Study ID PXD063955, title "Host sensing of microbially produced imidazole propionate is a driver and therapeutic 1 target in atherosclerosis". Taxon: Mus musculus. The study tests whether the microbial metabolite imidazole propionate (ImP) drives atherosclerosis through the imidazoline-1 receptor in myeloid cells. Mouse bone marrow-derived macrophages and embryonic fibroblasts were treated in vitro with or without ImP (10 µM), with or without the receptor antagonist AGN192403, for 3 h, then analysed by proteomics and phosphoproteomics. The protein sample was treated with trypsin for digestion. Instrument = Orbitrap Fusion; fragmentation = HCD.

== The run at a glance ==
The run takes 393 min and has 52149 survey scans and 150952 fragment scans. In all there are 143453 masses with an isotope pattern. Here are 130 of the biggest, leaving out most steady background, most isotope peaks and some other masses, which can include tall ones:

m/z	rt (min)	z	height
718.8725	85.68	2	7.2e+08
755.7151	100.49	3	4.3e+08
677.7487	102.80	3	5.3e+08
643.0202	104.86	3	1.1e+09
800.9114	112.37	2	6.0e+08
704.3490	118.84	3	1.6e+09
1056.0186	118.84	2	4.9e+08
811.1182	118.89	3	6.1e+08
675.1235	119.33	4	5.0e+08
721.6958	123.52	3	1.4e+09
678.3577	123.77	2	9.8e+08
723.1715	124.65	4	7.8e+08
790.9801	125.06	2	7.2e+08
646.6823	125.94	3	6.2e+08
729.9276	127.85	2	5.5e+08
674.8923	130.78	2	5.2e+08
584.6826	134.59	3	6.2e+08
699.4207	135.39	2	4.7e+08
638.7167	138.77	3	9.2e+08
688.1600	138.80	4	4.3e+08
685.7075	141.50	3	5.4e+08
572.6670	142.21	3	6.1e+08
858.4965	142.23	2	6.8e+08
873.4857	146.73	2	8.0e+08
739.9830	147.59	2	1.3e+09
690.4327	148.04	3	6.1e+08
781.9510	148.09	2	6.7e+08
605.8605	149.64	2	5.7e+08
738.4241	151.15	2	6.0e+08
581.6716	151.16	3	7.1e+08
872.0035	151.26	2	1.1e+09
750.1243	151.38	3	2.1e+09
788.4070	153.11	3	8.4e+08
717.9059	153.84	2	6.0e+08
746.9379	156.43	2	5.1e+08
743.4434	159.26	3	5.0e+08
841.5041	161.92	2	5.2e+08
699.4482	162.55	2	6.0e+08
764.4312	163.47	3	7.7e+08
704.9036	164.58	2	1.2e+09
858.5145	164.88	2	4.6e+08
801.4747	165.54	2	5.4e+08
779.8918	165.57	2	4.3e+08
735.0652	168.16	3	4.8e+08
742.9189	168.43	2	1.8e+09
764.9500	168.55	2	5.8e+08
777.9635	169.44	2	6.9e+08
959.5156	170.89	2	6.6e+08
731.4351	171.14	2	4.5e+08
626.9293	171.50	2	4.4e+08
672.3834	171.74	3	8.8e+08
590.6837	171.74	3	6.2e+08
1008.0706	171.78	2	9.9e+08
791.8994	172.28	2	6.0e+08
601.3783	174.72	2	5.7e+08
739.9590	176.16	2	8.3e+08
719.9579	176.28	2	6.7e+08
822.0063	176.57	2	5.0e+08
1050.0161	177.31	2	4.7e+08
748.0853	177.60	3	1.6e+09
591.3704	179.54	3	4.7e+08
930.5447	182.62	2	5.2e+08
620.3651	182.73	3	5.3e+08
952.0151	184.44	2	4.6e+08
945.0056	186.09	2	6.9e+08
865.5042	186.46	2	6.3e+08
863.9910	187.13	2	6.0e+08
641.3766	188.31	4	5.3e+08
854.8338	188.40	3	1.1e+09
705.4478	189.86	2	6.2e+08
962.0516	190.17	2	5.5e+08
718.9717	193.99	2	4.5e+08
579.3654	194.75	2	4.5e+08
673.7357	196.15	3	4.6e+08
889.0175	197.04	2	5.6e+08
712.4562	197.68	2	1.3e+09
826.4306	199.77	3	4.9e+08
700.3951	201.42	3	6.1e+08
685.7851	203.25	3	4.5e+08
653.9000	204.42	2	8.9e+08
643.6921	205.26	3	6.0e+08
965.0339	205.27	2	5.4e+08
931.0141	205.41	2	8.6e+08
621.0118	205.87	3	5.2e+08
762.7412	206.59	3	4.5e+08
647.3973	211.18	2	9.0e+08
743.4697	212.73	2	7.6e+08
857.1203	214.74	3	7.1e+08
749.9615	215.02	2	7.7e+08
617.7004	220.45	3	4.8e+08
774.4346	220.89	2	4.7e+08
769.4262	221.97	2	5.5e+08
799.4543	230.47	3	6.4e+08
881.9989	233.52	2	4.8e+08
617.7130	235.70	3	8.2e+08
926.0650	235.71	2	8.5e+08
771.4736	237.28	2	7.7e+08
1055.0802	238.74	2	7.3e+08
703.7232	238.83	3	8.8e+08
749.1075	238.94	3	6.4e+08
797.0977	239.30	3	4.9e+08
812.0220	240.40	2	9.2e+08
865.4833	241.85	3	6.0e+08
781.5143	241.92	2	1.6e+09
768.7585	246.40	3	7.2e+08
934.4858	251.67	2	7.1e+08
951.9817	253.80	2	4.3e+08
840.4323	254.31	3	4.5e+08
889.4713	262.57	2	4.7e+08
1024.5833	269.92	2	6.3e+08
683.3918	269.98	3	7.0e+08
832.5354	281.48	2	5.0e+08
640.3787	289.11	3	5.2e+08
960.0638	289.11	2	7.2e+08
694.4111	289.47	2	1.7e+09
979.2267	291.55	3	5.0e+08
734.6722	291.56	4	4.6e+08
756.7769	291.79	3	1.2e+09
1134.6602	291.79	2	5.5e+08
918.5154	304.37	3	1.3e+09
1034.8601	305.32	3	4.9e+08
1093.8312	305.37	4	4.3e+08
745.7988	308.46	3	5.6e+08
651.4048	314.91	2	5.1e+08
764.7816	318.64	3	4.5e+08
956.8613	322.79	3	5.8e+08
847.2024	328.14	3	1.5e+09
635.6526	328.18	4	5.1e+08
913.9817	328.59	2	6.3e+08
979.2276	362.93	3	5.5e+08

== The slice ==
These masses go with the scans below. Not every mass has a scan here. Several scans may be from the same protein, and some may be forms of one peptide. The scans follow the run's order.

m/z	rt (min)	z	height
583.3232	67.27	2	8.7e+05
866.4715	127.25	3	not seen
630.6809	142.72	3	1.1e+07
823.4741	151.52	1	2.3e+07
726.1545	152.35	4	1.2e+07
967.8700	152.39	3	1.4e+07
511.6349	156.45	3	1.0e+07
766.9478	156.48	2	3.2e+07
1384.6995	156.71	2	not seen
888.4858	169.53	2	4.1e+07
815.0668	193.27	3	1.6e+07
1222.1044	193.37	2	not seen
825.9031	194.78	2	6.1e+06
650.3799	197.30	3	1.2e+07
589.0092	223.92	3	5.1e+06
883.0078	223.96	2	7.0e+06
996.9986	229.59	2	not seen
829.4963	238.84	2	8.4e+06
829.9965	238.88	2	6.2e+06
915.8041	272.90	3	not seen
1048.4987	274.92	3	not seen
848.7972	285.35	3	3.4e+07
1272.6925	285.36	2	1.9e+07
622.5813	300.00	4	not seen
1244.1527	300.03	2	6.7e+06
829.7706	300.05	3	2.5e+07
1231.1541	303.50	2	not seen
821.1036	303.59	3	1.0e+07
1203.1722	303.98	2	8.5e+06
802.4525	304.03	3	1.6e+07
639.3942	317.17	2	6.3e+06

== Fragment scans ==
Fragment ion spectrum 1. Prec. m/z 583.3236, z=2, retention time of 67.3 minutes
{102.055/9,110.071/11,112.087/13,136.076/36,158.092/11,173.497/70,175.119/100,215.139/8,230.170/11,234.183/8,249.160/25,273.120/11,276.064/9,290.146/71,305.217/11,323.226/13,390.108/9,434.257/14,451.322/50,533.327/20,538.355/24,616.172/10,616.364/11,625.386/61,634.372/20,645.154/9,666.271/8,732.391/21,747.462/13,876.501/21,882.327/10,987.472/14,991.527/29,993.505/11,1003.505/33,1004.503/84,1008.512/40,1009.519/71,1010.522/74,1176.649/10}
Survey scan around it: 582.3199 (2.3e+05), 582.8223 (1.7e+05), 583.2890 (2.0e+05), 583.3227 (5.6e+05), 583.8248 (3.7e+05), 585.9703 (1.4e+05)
Interpretation: [+304.2071]-EVTLEDR - 0.99
Fragment annotation: {"immonium E": 102.055, "immonium R-NH3": 112.087, "y1-NH3": 158.092, "y1": 175.119, "y2-NH3": 273.120, "y2": 290.146, "cleaved tag": 305.217, "b1": 434.257, "b2": 533.327, "b3-H2O": 616.364, "b3": 634.372, "y6": 732.391, "b4": 747.462, "b5": 876.501, "b6": 991.527}

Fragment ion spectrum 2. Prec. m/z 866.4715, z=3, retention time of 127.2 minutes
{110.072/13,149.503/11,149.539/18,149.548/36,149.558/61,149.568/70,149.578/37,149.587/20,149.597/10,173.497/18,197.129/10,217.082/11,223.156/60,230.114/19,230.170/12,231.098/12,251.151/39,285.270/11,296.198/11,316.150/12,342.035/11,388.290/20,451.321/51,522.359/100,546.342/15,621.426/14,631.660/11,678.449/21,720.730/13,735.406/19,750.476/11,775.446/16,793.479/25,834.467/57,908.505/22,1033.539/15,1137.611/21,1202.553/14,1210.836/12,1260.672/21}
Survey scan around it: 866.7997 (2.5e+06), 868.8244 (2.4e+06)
Interpretation: HIPVVTQGSNVQSLTQDDGVAK[+304.2071] - 0.99
Fragment annotation: {"immonium H": 110.072, "PV internal": 197.129, "a2": 223.156, "TQ internal": 230.114, "b2": 251.151, "PVV internal": 296.198, "y1": 451.321, "y2": 522.359, "b5": 546.342, "y3": 621.426, "y4": 678.449, "b7": 775.446, "y5": 793.479, "y6": 908.505, "b10": 1033.539, "y8": 1137.611, "b12": 1260.672}

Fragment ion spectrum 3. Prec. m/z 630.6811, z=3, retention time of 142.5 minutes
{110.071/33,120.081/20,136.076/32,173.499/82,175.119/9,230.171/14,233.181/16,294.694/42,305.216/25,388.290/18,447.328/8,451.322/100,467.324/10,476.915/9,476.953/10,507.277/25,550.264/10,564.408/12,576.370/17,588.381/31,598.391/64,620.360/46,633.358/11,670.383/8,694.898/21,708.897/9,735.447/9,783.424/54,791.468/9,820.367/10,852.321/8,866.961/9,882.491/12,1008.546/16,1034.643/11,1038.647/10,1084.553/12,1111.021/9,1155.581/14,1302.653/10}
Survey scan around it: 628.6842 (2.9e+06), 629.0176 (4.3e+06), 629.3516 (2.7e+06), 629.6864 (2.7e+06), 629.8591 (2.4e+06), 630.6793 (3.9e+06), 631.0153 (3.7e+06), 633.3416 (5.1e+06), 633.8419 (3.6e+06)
Interpretation: [+304.2071]-SDLYVSDAFHK[+304.2071] - 0.99
Fragment annotation: {"immonium H": 110.071, "immonium F": 120.081, "immonium Y": 136.076, "y2(2+)": 294.694, "cleaved tag": 305.216, "y1": 451.322, "b2": 507.277, "y2": 588.381, "b3": 620.360, "y3": 735.447, "b4": 783.424, "b5": 882.491, "y6": 1008.546, "b7": 1084.553, "b8": 1155.581, "b9": 1302.653}

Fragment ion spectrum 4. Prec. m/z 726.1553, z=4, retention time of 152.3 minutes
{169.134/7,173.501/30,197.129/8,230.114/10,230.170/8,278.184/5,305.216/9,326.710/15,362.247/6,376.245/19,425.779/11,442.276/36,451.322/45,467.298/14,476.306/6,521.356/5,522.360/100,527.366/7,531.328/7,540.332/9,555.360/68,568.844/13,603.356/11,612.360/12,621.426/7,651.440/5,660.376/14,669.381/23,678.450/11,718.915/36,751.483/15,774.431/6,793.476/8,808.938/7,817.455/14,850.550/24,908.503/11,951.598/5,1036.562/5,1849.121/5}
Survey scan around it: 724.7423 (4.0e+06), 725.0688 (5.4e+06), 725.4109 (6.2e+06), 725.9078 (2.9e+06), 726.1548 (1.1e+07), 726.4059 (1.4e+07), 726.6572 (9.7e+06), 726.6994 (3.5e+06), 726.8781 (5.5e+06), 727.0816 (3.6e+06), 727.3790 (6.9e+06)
Relative to scan 2, the neutral mass is about 304.20 Da heavier. Shared peaks include scan 2's y1, y2, y3, y4, y5 and y6. Moved by the same mass: scan 2's b2 to 555.360, b5 to 850.550.
Interpretation: [+304.2071]-HIPVVTQGSNVQSLTQDDGVAK[+304.2071] - 0.99
Fragment annotation: {"PV-CO internal": 169.134, "PV internal": 197.129, "TQ internal": 230.114, "b2(2+)": 278.184, "cleaved tag": 305.216, "b3(2+)": 326.710, "b4(2+)": 376.245, "b5(2+)": 425.779, "b1": 442.276, "y1": 451.322, "b6-H2O(2+)": 467.298, "b6(2+)": 476.306, "y2": 522.360, "a2": 527.366, "b7-H2O(2+)": 531.328, "b7(2+)": 540.332, "b2": 555.360, "b8(2+)": 568.844, "b9-H2O(2+)": 603.356, "b9(2+)": 612.360, "y3": 621.426, "b10-H2O(2+)": 660.376, "b10(2+)": 669.381, "y4": 678.450, "b11(2+)": 718.915, "b4": 751.483, "b12-NH3(2+)": 774.431, "y5": 793.476, "b13-H2O(2+)": 817.455, "b5": 850.550, "y6": 908.503, "b6": 951.598, "y7": 1036.562}

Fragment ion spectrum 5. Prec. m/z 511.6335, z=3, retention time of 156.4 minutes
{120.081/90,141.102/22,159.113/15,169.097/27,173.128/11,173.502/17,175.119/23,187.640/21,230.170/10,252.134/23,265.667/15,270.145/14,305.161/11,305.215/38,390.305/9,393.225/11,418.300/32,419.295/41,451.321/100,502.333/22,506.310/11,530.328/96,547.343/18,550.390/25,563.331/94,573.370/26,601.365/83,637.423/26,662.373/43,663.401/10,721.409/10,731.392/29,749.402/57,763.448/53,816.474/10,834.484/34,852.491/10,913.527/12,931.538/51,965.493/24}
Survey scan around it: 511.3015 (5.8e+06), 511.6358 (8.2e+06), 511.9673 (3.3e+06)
Interpretation: [+304.2071]-IEDSFSVK[+304.2071] - 0.99
Fragment annotation: {"immonium F": 120.081, "cleaved tag": 305.215, "a1": 390.305, "b1": 418.300, "y1": 451.321, "b2": 547.343, "y2": 550.390, "y3": 637.423, "b3": 662.373, "a4": 721.409, "b4-H2O": 731.392, "b4": 749.402, "b6-H2O": 965.493}

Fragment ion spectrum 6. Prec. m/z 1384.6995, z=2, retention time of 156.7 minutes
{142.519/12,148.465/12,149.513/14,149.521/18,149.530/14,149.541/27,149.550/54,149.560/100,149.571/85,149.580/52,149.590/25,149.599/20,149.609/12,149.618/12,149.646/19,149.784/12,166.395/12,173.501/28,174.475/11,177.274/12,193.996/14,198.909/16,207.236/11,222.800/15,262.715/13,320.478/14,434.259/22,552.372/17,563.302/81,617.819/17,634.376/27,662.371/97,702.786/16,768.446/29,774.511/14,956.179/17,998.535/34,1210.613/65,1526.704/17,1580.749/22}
Interpretation: [+304.2071]-EEVPAADLSDQVPDTESETK[+304.2071] - 0.90
Fragment annotation: {"b1": 434.259, "y2": 552.372, "b2": 563.302, "a3": 634.376, "b3": 662.371, "y4": 768.446, "y6": 998.535, "y8": 1210.613}

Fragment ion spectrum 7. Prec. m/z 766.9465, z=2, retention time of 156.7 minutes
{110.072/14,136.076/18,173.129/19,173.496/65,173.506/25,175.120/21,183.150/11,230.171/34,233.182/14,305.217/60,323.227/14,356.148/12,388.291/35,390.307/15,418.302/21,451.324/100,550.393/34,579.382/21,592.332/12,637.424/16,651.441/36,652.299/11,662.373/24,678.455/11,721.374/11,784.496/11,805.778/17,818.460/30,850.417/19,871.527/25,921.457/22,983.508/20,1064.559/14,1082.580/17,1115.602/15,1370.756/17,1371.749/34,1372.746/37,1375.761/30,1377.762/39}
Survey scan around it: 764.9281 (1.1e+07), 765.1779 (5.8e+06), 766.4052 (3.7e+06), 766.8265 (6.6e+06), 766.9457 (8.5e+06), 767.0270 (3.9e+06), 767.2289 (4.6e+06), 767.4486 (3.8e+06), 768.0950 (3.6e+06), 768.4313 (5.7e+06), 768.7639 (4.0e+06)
The same neutral mass as scan 5, in a different charge state and at about the same time. Recurring here: scan 5's b1, b3, y1, y2 and y3.
Interpretation: [+304.2071]-IEDSFSVK[+304.2071] - 0.99
Fragment annotation: {"cleaved tag": 305.217, "a1": 390.307, "b1": 418.302, "y1": 451.324, "y2": 550.393, "y3": 637.424, "b3": 662.373, "y4": 784.496, "y5": 871.527, "b6": 983.508, "b7-H2O": 1064.559, "b7": 1082.580, "y7": 1115.602}

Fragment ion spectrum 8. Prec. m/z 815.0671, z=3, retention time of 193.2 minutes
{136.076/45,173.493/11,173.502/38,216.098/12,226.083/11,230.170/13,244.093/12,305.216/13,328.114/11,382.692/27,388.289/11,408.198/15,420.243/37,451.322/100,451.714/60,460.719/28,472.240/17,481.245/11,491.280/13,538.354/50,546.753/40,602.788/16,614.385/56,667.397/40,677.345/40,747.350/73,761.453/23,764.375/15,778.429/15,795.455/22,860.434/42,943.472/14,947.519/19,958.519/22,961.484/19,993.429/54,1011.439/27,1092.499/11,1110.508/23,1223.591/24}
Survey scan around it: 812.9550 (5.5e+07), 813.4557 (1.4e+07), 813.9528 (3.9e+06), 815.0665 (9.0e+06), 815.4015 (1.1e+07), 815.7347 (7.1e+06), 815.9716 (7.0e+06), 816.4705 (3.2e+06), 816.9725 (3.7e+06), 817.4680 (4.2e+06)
Interpretation: [+304.2071]-ADGESC[+57.0215]SVLMMYQESK[+304.2071] - 0.98
Fragment annotation: {"immonium Y": 136.076, "cleaved tag": 305.216, "y1": 451.322, "b2": 491.280, "y2": 538.354, "y3": 667.397, "b4": 677.345, "b5": 764.375, "y4-NH3": 778.429, "y4": 795.455, "y5": 958.519, "b7-H2O": 993.429, "b7": 1011.439, "b8-H2O": 1092.499, "b8": 1110.508, "b9": 1223.591}

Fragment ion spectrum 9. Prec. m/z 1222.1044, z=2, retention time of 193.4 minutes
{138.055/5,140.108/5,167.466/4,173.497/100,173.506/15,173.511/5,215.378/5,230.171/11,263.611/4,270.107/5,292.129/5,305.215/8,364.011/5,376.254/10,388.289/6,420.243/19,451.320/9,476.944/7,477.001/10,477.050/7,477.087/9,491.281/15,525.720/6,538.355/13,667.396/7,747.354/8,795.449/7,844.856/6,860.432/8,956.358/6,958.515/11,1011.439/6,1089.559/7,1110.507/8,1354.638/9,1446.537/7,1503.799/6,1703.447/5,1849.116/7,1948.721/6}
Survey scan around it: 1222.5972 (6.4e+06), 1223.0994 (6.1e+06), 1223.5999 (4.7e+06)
Same neutral mass as scan 8, at another charge and at about the same time. Shared peaks include that scan's b2, b7, b8, y1, y2, y3, y4 and y5.
Interpretation: [+304.2071]-ADGESC[+57.0215]SVLMMYQESK[+304.2071] - 0.90
Fragment annotation: {"cleaved tag": 305.215, "b1": 376.254, "y1": 451.320, "b2": 491.281, "y2": 538.355, "y3": 667.396, "y4": 795.449, "y5": 958.515, "b7": 1011.439, "y6": 1089.559, "b8": 1110.507, "b10": 1354.638}

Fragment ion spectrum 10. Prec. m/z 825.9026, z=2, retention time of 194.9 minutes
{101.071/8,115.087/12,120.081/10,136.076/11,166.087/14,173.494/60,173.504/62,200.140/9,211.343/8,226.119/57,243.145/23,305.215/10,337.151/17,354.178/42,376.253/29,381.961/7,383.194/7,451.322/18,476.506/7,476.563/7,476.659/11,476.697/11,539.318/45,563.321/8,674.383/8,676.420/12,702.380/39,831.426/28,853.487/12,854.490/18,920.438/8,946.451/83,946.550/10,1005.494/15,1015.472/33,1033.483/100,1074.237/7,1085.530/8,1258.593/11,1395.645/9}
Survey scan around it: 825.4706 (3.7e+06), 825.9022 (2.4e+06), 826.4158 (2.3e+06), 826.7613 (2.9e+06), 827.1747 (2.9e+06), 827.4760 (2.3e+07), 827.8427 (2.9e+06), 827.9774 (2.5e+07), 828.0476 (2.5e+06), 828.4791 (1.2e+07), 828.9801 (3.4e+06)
Interpretation: [+304.2071]-AYYEDSPQQVF - 0.99
Fragment annotation: {"immonium Q": 101.071, "immonium F": 120.081, "immonium Y": 136.076, "y1": 166.087, "PQ internal": 226.119, "cleaved tag": 305.215, "PQQ internal": 354.178, "b1": 376.253, "b2": 539.318, "a3": 674.383, "b3": 702.380, "b4": 831.426, "b5": 946.451, "a6": 1005.494, "b6-H2O": 1015.472, "b6": 1033.483, "b8": 1258.593}

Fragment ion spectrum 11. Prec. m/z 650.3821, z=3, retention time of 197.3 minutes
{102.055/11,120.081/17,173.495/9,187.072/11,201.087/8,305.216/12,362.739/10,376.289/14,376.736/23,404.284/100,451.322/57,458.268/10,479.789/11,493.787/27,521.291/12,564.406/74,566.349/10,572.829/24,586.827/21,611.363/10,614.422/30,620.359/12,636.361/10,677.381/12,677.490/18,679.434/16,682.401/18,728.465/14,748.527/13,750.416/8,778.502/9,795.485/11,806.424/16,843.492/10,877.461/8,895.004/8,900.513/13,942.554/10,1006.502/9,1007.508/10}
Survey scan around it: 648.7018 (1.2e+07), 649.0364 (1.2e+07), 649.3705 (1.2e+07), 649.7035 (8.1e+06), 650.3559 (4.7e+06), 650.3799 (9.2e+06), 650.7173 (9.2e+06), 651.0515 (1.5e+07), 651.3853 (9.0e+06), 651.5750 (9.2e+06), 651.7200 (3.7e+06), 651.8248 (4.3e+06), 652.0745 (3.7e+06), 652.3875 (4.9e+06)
Interpretation: [+304.2071]-VPINDGN[+0.9840]GEAILK[+304.2071] - 0.50; alternatively [+304.2071]-VPINDGNGEAILK[+304.2071] with an M+1 precursor - 0.40
Either deamidation, or the instrument picked a heavier isotope.
Fragment annotation (top candidate): {"immonium E": 102.055, "GE internal": 187.072, "EA internal": 201.087, "cleaved tag": 305.216, "a1": 376.289, "b1": 404.284, "y1": 451.322, "y2": 564.406, "b3": 614.422, "y3": 677.490, "b4": 728.465, "y4": 748.527, "b5": 843.492, "b6": 900.513}

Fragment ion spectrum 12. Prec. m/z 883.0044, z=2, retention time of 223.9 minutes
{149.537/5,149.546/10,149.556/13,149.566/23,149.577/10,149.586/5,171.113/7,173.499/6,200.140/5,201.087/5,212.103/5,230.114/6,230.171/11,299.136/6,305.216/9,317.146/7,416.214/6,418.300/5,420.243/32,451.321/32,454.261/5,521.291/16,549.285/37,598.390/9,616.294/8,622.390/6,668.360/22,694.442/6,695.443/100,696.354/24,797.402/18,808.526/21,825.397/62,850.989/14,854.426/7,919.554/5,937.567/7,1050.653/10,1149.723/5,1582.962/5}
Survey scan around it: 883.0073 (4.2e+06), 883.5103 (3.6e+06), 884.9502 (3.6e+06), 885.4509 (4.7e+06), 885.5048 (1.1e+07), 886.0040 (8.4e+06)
Interpretation: VAESTQVLELPFK[+304.2071] - 0.99
Fragment annotation: {"b2": 171.113, "STQ-H2O internal": 299.136, "cleaved tag": 305.216, "STQ internal": 317.146, "STQV internal": 416.214, "y1": 451.321, "y2": 598.390, "b6": 616.294, "y3": 695.443, "y4": 808.526, "y5-H2O": 919.554, "y5": 937.567, "y6": 1050.653, "y7": 1149.723}

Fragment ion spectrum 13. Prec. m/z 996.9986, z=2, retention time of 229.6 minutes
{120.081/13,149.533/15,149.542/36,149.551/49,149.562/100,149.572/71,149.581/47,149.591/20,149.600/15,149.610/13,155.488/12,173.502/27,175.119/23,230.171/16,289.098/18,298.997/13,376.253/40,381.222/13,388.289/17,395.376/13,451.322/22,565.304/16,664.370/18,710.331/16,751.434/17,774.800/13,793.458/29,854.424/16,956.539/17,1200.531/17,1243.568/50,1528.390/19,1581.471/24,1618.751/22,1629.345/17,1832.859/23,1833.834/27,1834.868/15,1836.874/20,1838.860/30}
Interpretation: [+304.2071]-AFLDC[+57.0215]C[+57.0215]EYITQLR - 0.65
Fragment annotation: {"immonium F": 120.081, "y1": 175.119, "b1": 376.253, "b4": 751.434, "y6": 793.458, "b7": 1200.531}

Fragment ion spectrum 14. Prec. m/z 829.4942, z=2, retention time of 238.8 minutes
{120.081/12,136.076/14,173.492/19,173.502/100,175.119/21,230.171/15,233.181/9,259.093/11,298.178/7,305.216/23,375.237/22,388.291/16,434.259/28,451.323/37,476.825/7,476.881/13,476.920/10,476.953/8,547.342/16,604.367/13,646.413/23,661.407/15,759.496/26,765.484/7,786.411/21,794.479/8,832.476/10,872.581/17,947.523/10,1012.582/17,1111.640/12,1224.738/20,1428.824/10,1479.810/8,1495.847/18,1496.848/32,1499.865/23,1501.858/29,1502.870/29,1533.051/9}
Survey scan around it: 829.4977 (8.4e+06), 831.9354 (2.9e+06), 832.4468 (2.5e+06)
Interpretation: [+304.2071]-ELVLLPAGADSLR - 0.99
Fragment annotation: {"y1": 175.119, "cleaved tag": 305.216, "y3": 375.237, "b1": 434.259, "b2": 547.342, "y12-NH3(2+)": 604.367, "b3": 646.413, "b4": 759.496, "y8": 786.411, "b5": 872.581, "y10": 1012.582, "y11": 1111.640, "y12": 1224.738}

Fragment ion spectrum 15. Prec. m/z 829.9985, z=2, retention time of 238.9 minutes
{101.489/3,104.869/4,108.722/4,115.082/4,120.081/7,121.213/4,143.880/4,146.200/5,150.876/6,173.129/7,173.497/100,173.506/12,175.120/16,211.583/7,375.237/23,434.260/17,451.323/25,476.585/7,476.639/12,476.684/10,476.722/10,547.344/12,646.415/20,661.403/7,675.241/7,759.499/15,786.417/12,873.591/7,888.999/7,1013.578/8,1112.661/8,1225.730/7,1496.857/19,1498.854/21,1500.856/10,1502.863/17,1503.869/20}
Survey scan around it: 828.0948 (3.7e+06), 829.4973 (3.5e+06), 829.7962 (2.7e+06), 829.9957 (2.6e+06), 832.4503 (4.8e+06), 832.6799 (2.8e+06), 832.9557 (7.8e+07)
Interpretation: [+304.2071]-ELVLLPAGADSLR with an M+1 precursor - 0.99
Fragment annotation: {"y1": 175.120, "y3": 375.237, "b1": 434.260, "b2": 547.344, "b3": 646.415, "b4": 759.499, "y8": 786.417}

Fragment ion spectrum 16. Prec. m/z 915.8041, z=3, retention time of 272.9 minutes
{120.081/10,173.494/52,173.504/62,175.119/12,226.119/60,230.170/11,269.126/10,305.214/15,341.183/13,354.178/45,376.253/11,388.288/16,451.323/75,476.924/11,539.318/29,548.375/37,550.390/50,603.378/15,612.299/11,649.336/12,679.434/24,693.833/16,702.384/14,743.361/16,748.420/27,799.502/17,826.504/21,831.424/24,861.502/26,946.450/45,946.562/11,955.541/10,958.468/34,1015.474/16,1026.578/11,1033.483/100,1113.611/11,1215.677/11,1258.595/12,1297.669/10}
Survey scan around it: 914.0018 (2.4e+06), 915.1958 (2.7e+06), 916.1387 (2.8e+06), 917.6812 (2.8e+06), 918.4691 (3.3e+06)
Against scan 10, this peptide measures about 1094.60 Da heavier. Recurring here: that scan's b1, b2, b3, b4, b5, b6 and b8.
Interpretation: [+304.2071]-AYYEDSPQQVFSAEFEVK[+304.2071] - 0.99
Fragment annotation: {"immonium F": 120.081, "PQ internal": 226.119, "cleaved tag": 305.214, "PQQ internal": 354.178, "b1": 376.253, "y1": 451.323, "b2": 539.318, "y2": 550.390, "y3": 679.434, "b3": 702.384, "y4": 826.504, "b4": 831.424, "b5": 946.450, "y5": 955.541, "b6-H2O": 1015.474, "y6": 1026.578, "b6": 1033.483, "y7": 1113.611, "b8": 1258.595}

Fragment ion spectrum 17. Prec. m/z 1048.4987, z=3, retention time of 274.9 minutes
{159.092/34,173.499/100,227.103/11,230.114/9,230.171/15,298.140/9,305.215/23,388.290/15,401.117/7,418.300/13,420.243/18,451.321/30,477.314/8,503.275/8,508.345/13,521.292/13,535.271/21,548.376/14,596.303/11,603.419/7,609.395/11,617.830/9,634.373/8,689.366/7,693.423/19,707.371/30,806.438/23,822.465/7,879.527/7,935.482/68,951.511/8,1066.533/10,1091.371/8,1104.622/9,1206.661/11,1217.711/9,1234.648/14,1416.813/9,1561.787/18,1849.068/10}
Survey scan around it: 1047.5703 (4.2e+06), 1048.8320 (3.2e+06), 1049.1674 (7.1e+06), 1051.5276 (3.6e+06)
Interpretation: [+304.2071]-DTWVELWPEAEEC[+57.0215]QDEENQK[+304.2071] - 0.99
Fragment annotation: {"immonium W": 159.092, "PE internal": 227.103, "PEA internal": 298.140, "cleaved tag": 305.215, "b1": 420.243, "y1": 451.321, "b2-H2O": 503.275, "b2": 521.292, "b3-H2O": 689.366, "y3": 693.423, "b3": 707.371, "b4": 806.438, "y4": 822.465, "b5": 935.482, "y5": 951.511, "y6": 1066.533, "b7": 1234.648}

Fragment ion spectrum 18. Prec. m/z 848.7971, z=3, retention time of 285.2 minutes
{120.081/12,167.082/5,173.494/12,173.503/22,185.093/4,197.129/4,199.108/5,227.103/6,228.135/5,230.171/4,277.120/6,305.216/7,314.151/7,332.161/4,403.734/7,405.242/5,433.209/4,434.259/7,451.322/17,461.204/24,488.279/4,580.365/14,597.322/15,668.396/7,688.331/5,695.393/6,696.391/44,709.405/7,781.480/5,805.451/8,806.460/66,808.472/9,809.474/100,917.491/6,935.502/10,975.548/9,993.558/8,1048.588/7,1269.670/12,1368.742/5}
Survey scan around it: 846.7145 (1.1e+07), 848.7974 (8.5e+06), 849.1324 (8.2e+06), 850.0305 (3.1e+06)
Interpretation: [+304.2071]-EYVLPSFEVQLEPEEK[+304.2071] - 0.99
Fragment annotation: {"immonium F": 120.081, "PS-H2O internal": 167.082, "PS internal": 185.093, "EP-CO internal": 199.108, "EP internal": 227.103, "VQ internal": 228.135, "FE internal": 277.120, "cleaved tag": 305.216, "PSF-H2O internal": 314.151, "PSF internal": 332.161, "y4(2+)": 403.734, "b1": 434.259, "y1": 451.322, "PSFE internal": 461.204, "y2": 580.365, "b2": 597.322, "a3": 668.396, "PSFEVQ internal": 688.331, "b3": 696.391, "y3": 709.405, "a4": 781.480, "y4": 806.460, "b4": 809.474, "y5-H2O": 917.491, "y5": 935.502, "b6-H2O": 975.548, "b6": 993.558, "y6": 1048.588, "b8": 1269.670, "b9": 1368.742}

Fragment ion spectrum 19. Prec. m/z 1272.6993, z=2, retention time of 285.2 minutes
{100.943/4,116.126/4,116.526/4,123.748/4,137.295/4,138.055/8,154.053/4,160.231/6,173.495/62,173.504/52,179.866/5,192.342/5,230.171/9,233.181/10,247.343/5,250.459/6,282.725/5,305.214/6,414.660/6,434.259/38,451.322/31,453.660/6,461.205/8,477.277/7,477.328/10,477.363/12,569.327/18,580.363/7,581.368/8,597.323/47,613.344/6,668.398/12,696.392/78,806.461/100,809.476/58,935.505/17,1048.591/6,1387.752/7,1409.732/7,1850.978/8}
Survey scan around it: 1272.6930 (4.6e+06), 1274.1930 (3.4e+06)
Same neutral mass as scan 18, at another charge and at about the same time. Recurring here: scan 18's b2, b3, b4, y1, y2, y4, y5 and y6.
Interpretation: [+304.2071]-EYVLPSFEVQLEPEEK[+304.2071] - 0.90
Fragment annotation: {"cleaved tag": 305.214, "b1": 434.259, "y1": 451.322, "PSFE internal": 461.205, "a2": 569.327, "y2": 580.363, "b2": 597.323, "a3": 668.398, "b3": 696.392, "y4": 806.461, "b4": 809.476, "y5": 935.505, "y6": 1048.591}

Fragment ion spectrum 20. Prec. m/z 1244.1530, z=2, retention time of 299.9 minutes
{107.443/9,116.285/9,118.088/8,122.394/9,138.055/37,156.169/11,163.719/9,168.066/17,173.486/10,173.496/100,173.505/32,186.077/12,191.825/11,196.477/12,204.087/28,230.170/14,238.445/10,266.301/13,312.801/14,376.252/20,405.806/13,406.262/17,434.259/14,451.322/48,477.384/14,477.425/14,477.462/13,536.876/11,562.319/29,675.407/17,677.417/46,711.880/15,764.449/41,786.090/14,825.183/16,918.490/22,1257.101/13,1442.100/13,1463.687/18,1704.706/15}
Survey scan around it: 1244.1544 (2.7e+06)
Interpretation: [+304.2071]-EQLQDMGLEDLFSPEK[+304.2071] - 0.99
Fragment annotation: {"a1": 406.262, "b1": 434.259, "y1": 451.322, "b2": 562.319, "b3": 675.407, "y3": 677.417, "y4": 764.449, "b5": 918.490}

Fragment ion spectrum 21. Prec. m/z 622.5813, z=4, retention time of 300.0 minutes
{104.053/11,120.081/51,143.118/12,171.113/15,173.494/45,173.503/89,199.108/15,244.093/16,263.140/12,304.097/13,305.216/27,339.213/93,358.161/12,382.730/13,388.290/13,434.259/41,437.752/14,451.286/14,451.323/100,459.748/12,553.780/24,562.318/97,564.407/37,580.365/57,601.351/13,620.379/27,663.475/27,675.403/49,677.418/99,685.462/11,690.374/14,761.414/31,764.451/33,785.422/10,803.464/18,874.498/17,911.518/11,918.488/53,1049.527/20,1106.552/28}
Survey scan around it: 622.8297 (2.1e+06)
The same neutral mass as scan 20, at another charge and at about the same time. Shared peaks include that scan's b1, b2, b3, b5, y1, y3 and y4.
Interpretation: [+304.2071]-EQLQDMGLEDLFSPEK[+304.2071] - 0.99
Fragment annotation: {"immonium M": 104.053, "immonium F": 120.081, "GL-CO internal": 143.118, "GL internal": 171.113, "QD internal": 244.093, "DMG internal": 304.097, "cleaved tag": 305.216, "y3(2+)": 339.213, "LED internal": 358.161, "y4(2+)": 382.730, "b1": 434.259, "y1": 451.323, "b2": 562.318, "y2": 580.365, "b3": 675.403, "y3": 677.418, "y4": 764.451, "y11(2+)": 785.422, "b4": 803.464, "y5": 911.518, "b5": 918.488, "b6": 1049.527, "b7": 1106.552}

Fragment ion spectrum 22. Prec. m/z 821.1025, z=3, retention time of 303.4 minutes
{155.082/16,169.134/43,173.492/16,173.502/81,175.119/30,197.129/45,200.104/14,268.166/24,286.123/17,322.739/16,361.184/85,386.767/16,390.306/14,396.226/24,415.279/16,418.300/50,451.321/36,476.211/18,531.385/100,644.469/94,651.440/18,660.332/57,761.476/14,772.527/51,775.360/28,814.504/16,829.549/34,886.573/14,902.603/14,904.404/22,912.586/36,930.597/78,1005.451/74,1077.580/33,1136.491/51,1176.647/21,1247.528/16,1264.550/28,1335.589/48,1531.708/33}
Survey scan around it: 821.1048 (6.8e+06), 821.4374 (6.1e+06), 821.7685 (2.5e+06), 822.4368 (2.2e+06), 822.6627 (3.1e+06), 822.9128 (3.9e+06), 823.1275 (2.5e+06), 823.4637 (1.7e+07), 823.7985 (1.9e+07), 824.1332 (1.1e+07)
Interpretation: [+304.2071]-ILLQGTPVAQMTEDAIDGER - 0.99
Fragment annotation: {"PV-CO internal": 169.134, "y1": 175.119, "PV internal": 197.129, "AQ internal": 200.104, "PVA internal": 268.166, "y3": 361.184, "a1": 390.306, "PVAQ internal": 396.226, "b1": 418.300, "y4": 476.211, "b2": 531.385, "b3": 644.469, "y6": 660.332, "b4": 772.527, "y7": 775.360, "b5": 829.549, "a6": 902.603, "y8": 904.404, "b6-H2O": 912.586, "b6": 930.597, "y9": 1005.451, "y10": 1136.491, "y11-NH3": 1247.528, "y11": 1264.550, "y12": 1335.589, "y14": 1531.708}
Probable second peptide in the scan: [+304.2071]-TILESNDVPGMLAYSLK[+304.2071] [z=3] - y1 451.321, y3 651.440, b4 761.476, y4 814.504, b7 1077.580, b8 1176.647

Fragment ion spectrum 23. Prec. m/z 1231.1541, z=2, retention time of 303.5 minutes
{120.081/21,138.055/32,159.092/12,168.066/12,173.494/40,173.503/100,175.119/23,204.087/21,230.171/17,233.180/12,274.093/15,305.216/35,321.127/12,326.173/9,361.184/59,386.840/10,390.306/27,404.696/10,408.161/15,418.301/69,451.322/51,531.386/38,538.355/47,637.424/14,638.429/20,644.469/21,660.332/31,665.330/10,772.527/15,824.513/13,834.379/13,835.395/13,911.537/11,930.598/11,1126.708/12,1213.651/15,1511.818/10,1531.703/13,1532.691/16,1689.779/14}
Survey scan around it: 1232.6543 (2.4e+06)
Same neutral mass as scan 22, at another charge and at about the same time. Shared peaks include that scan's b2, b3, b4, b6, y1, y3, y6 and y14.
Interpretation: [+304.2071]-ILLQGTPVAQMTEDAIDGER - 0.90
Fragment annotation: {"y1": 175.119, "cleaved tag": 305.216, "y3": 361.184, "a1": 390.306, "b1": 418.301, "b2": 531.386, "b3": 644.469, "y6": 660.332, "b4": 772.527, "b6": 930.598, "b8": 1126.708, "y14": 1531.703, "y16": 1689.779}

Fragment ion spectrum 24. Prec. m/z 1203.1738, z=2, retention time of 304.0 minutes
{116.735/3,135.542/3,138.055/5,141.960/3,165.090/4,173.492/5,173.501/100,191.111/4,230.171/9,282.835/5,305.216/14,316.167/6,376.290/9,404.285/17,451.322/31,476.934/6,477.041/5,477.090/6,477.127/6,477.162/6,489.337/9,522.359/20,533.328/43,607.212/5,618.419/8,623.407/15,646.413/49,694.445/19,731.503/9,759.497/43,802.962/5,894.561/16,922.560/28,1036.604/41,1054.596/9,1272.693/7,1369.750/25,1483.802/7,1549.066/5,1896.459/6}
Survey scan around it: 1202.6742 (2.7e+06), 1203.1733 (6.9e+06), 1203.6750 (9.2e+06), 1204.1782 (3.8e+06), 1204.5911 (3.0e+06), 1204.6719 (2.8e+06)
Interpretation: [+304.2071]-VELLYNPAFC[+57.0215]SLATAK[+304.2071] - 0.99
Fragment annotation: {"cleaved tag": 305.216, "PAF internal": 316.167, "a1": 376.290, "b1": 404.285, "y1": 451.322, "y2": 522.359, "b2": 533.328, "a3": 618.419, "y3": 623.407, "b3": 646.413, "y4": 694.445, "a4": 731.503, "b4": 759.497, "y6": 894.561, "b5": 922.560, "b6": 1036.604, "y7": 1054.596, "y9": 1272.693, "y10": 1369.750, "y11": 1483.802}

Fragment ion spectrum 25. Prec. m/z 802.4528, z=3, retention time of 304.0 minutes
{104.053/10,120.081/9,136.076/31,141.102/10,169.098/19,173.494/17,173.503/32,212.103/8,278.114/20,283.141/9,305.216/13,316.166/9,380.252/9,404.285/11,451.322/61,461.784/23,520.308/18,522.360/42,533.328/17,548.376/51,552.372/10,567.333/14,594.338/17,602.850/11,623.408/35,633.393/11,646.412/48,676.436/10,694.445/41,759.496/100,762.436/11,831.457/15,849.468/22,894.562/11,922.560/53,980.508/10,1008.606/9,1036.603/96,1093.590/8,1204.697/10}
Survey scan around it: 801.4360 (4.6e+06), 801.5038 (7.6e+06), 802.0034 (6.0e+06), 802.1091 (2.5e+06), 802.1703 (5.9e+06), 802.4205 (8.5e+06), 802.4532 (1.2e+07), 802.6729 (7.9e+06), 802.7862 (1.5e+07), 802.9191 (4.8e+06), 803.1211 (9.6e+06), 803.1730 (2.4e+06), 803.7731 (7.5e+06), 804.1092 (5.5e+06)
The same neutral mass as scan 24, at another charge and at about the same time. The peaks in common include that scan's b4, b5, b6, y1, y2, y3, y4 and y6.
Interpretation: [+304.2071]-VELLYNPAFC[+57.0215]SLATAK[+304.2071] - 0.99
Fragment annotation: {"immonium F": 120.081, "immonium Y": 136.076, "PA-CO internal": 141.102, "PA internal": 169.098, "NP internal": 212.103, "YN internal": 278.114, "NPA internal": 283.141, "cleaved tag": 305.216, "PAF internal": 316.166, "b1": 404.285, "y1": 451.322, "y2": 522.360, "b2": 533.328, "y3": 623.408, "b3": 646.412, "y4-H2O": 676.436, "y4": 694.445, "b4": 759.496, "y6": 894.562, "b5": 922.560, "a6": 1008.606, "b6": 1036.603, "b8": 1204.697}

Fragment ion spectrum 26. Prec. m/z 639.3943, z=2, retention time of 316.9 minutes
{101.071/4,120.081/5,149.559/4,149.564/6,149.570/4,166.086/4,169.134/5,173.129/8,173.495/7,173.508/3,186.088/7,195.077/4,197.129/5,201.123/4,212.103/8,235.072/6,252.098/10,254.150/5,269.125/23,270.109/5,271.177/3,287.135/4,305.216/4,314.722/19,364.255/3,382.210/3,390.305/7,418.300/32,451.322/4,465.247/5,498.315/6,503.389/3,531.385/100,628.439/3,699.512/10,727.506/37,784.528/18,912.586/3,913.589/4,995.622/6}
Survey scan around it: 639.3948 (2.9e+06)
Interpretation: [+304.2071]-LLPVGQTVF - 0.99
Fragment annotation: {"immonium Q": 101.071, "immonium F": 120.081, "y1": 166.086, "PV-CO internal": 169.134, "TV-CO internal": 173.129, "GQ internal": 186.088, "PV internal": 197.129, "TV internal": 201.123, "PVG internal": 254.150, "GQT-H2O internal": 269.125, "GQT internal": 287.135, "cleaved tag": 305.216, "PVGQ internal": 382.210, "a1": 390.305, "b1": 418.300, "a2": 503.389, "b2": 531.385, "b3": 628.439, "a4": 699.512, "b4": 727.506, "b5": 784.528, "b6": 912.586, "b7-H2O": 995.622}

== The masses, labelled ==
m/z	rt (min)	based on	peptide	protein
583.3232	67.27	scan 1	[+304.2071]-EVTLEDR	C3 of Bos taurus, a contaminant
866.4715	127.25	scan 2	HIPVVTQGSNVQSLTQDDGVAK[+304.2071]	C3 of Bos taurus, a contaminant
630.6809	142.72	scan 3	[+304.2071]-SDLYVSDAFHK[+304.2071]	SERPINC1 of Bos taurus, a contaminant
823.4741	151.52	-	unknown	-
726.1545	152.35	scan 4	[+304.2071]-HIPVVTQGSNVQSLTQDDGVAK[+304.2071]	C3 of Bos taurus, a contaminant
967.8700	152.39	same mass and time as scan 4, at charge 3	[+304.2071]-HIPVVTQGSNVQSLTQDDGVAK[+304.2071]	C3 of Bos taurus, a contaminant
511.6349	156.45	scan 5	[+304.2071]-IEDSFSVK[+304.2071]	SERPINC1 of Bos taurus, a contaminant
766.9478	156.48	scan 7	[+304.2071]-IEDSFSVK[+304.2071]	SERPINC1 of Bos taurus, a contaminant
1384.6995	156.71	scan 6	[+304.2071]-EEVPAADLSDQVPDTESETK[+304.2071]	C3 of Bos taurus, a contaminant
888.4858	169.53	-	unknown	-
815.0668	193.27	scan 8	[+304.2071]-ADGESC[+57.0215]SVLMMYQESK[+304.2071]	SERPINC1 of Bos taurus, a contaminant
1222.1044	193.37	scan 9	[+304.2071]-ADGESC[+57.0215]SVLMMYQESK[+304.2071]	SERPINC1 of Bos taurus, a contaminant
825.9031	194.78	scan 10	[+304.2071]-AYYEDSPQQVF	C3 of Bos taurus, a contaminant
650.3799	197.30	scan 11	[+304.2071]-VPINDGN[+0.9840]GEAILK[+304.2071] (uncertain)	C3 of Bos taurus, a contaminant
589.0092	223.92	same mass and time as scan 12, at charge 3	VAESTQVLELPFK[+304.2071]	SERPINC1 of Bos taurus, a contaminant
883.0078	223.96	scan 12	VAESTQVLELPFK[+304.2071]	SERPINC1 of Bos taurus, a contaminant
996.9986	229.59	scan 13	[+304.2071]-AFLDC[+57.0215]C[+57.0215]EYITQLR (uncertain)	C3 of Bos taurus, a contaminant, if the peptide is right
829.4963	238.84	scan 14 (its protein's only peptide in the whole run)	[+304.2071]-ELVLLPAGADSLR	Enkd1 (rests on one peptide)
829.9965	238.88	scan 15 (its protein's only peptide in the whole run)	[+304.2071]-ELVLLPAGADSLR with an M+1 precursor	Enkd1 (rests on one peptide)
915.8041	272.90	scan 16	[+304.2071]-AYYEDSPQQVFSAEFEVK[+304.2071]	C3 of Bos taurus, a contaminant
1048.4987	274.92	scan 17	[+304.2071]-DTWVELWPEAEEC[+57.0215]QDEENQK[+304.2071]	C3 of Bos taurus, a contaminant
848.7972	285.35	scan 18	[+304.2071]-EYVLPSFEVQLEPEEK[+304.2071]	C3 of Bos taurus, a contaminant
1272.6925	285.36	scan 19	[+304.2071]-EYVLPSFEVQLEPEEK[+304.2071]	C3 of Bos taurus, a contaminant
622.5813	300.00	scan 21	[+304.2071]-EQLQDMGLEDLFSPEK[+304.2071]	SERPINC1 of Bos taurus, a contaminant
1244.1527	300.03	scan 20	[+304.2071]-EQLQDMGLEDLFSPEK[+304.2071]	SERPINC1 of Bos taurus, a contaminant
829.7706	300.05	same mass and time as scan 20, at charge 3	[+304.2071]-EQLQDMGLEDLFSPEK[+304.2071]	SERPINC1 of Bos taurus, a contaminant
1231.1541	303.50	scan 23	[+304.2071]-ILLQGTPVAQMTEDAIDGER	C3 of Bos taurus, a contaminant
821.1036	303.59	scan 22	[+304.2071]-ILLQGTPVAQMTEDAIDGER	C3 of Bos taurus, a contaminant
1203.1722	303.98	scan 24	[+304.2071]-VELLYNPAFC[+57.0215]SLATAK[+304.2071]	C3 of Bos taurus, a contaminant
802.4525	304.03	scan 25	[+304.2071]-VELLYNPAFC[+57.0215]SLATAK[+304.2071]	C3 of Bos taurus, a contaminant
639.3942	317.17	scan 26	[+304.2071]-LLPVGQTVF	C3 of Bos taurus, a contaminant

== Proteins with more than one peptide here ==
- Scans 1, 2, 4, 6, 10, 11, 16, 17, 18, 19, 22, 23, 24, 25 and 26: 11 peptides of Complement C3 (C3, Q2UVX4, Bos taurus), a common contaminant. These scans cover residues 155-163, 207-240, 290-302, 385-406, 863-878, 959-998, 1524-1530 and 1623-1642 of its 1661 residues. Scan 13 may belong here too.
- Scans 3, 5, 7, 8, 9, 12, 20 and 21: 5 peptides of Antithrombin-III (SERPINC1, P41361, Bos taurus), a common contaminant. These scans cover residues 275-290, 296-308, 358-381 and 393-403 of its 465 residues.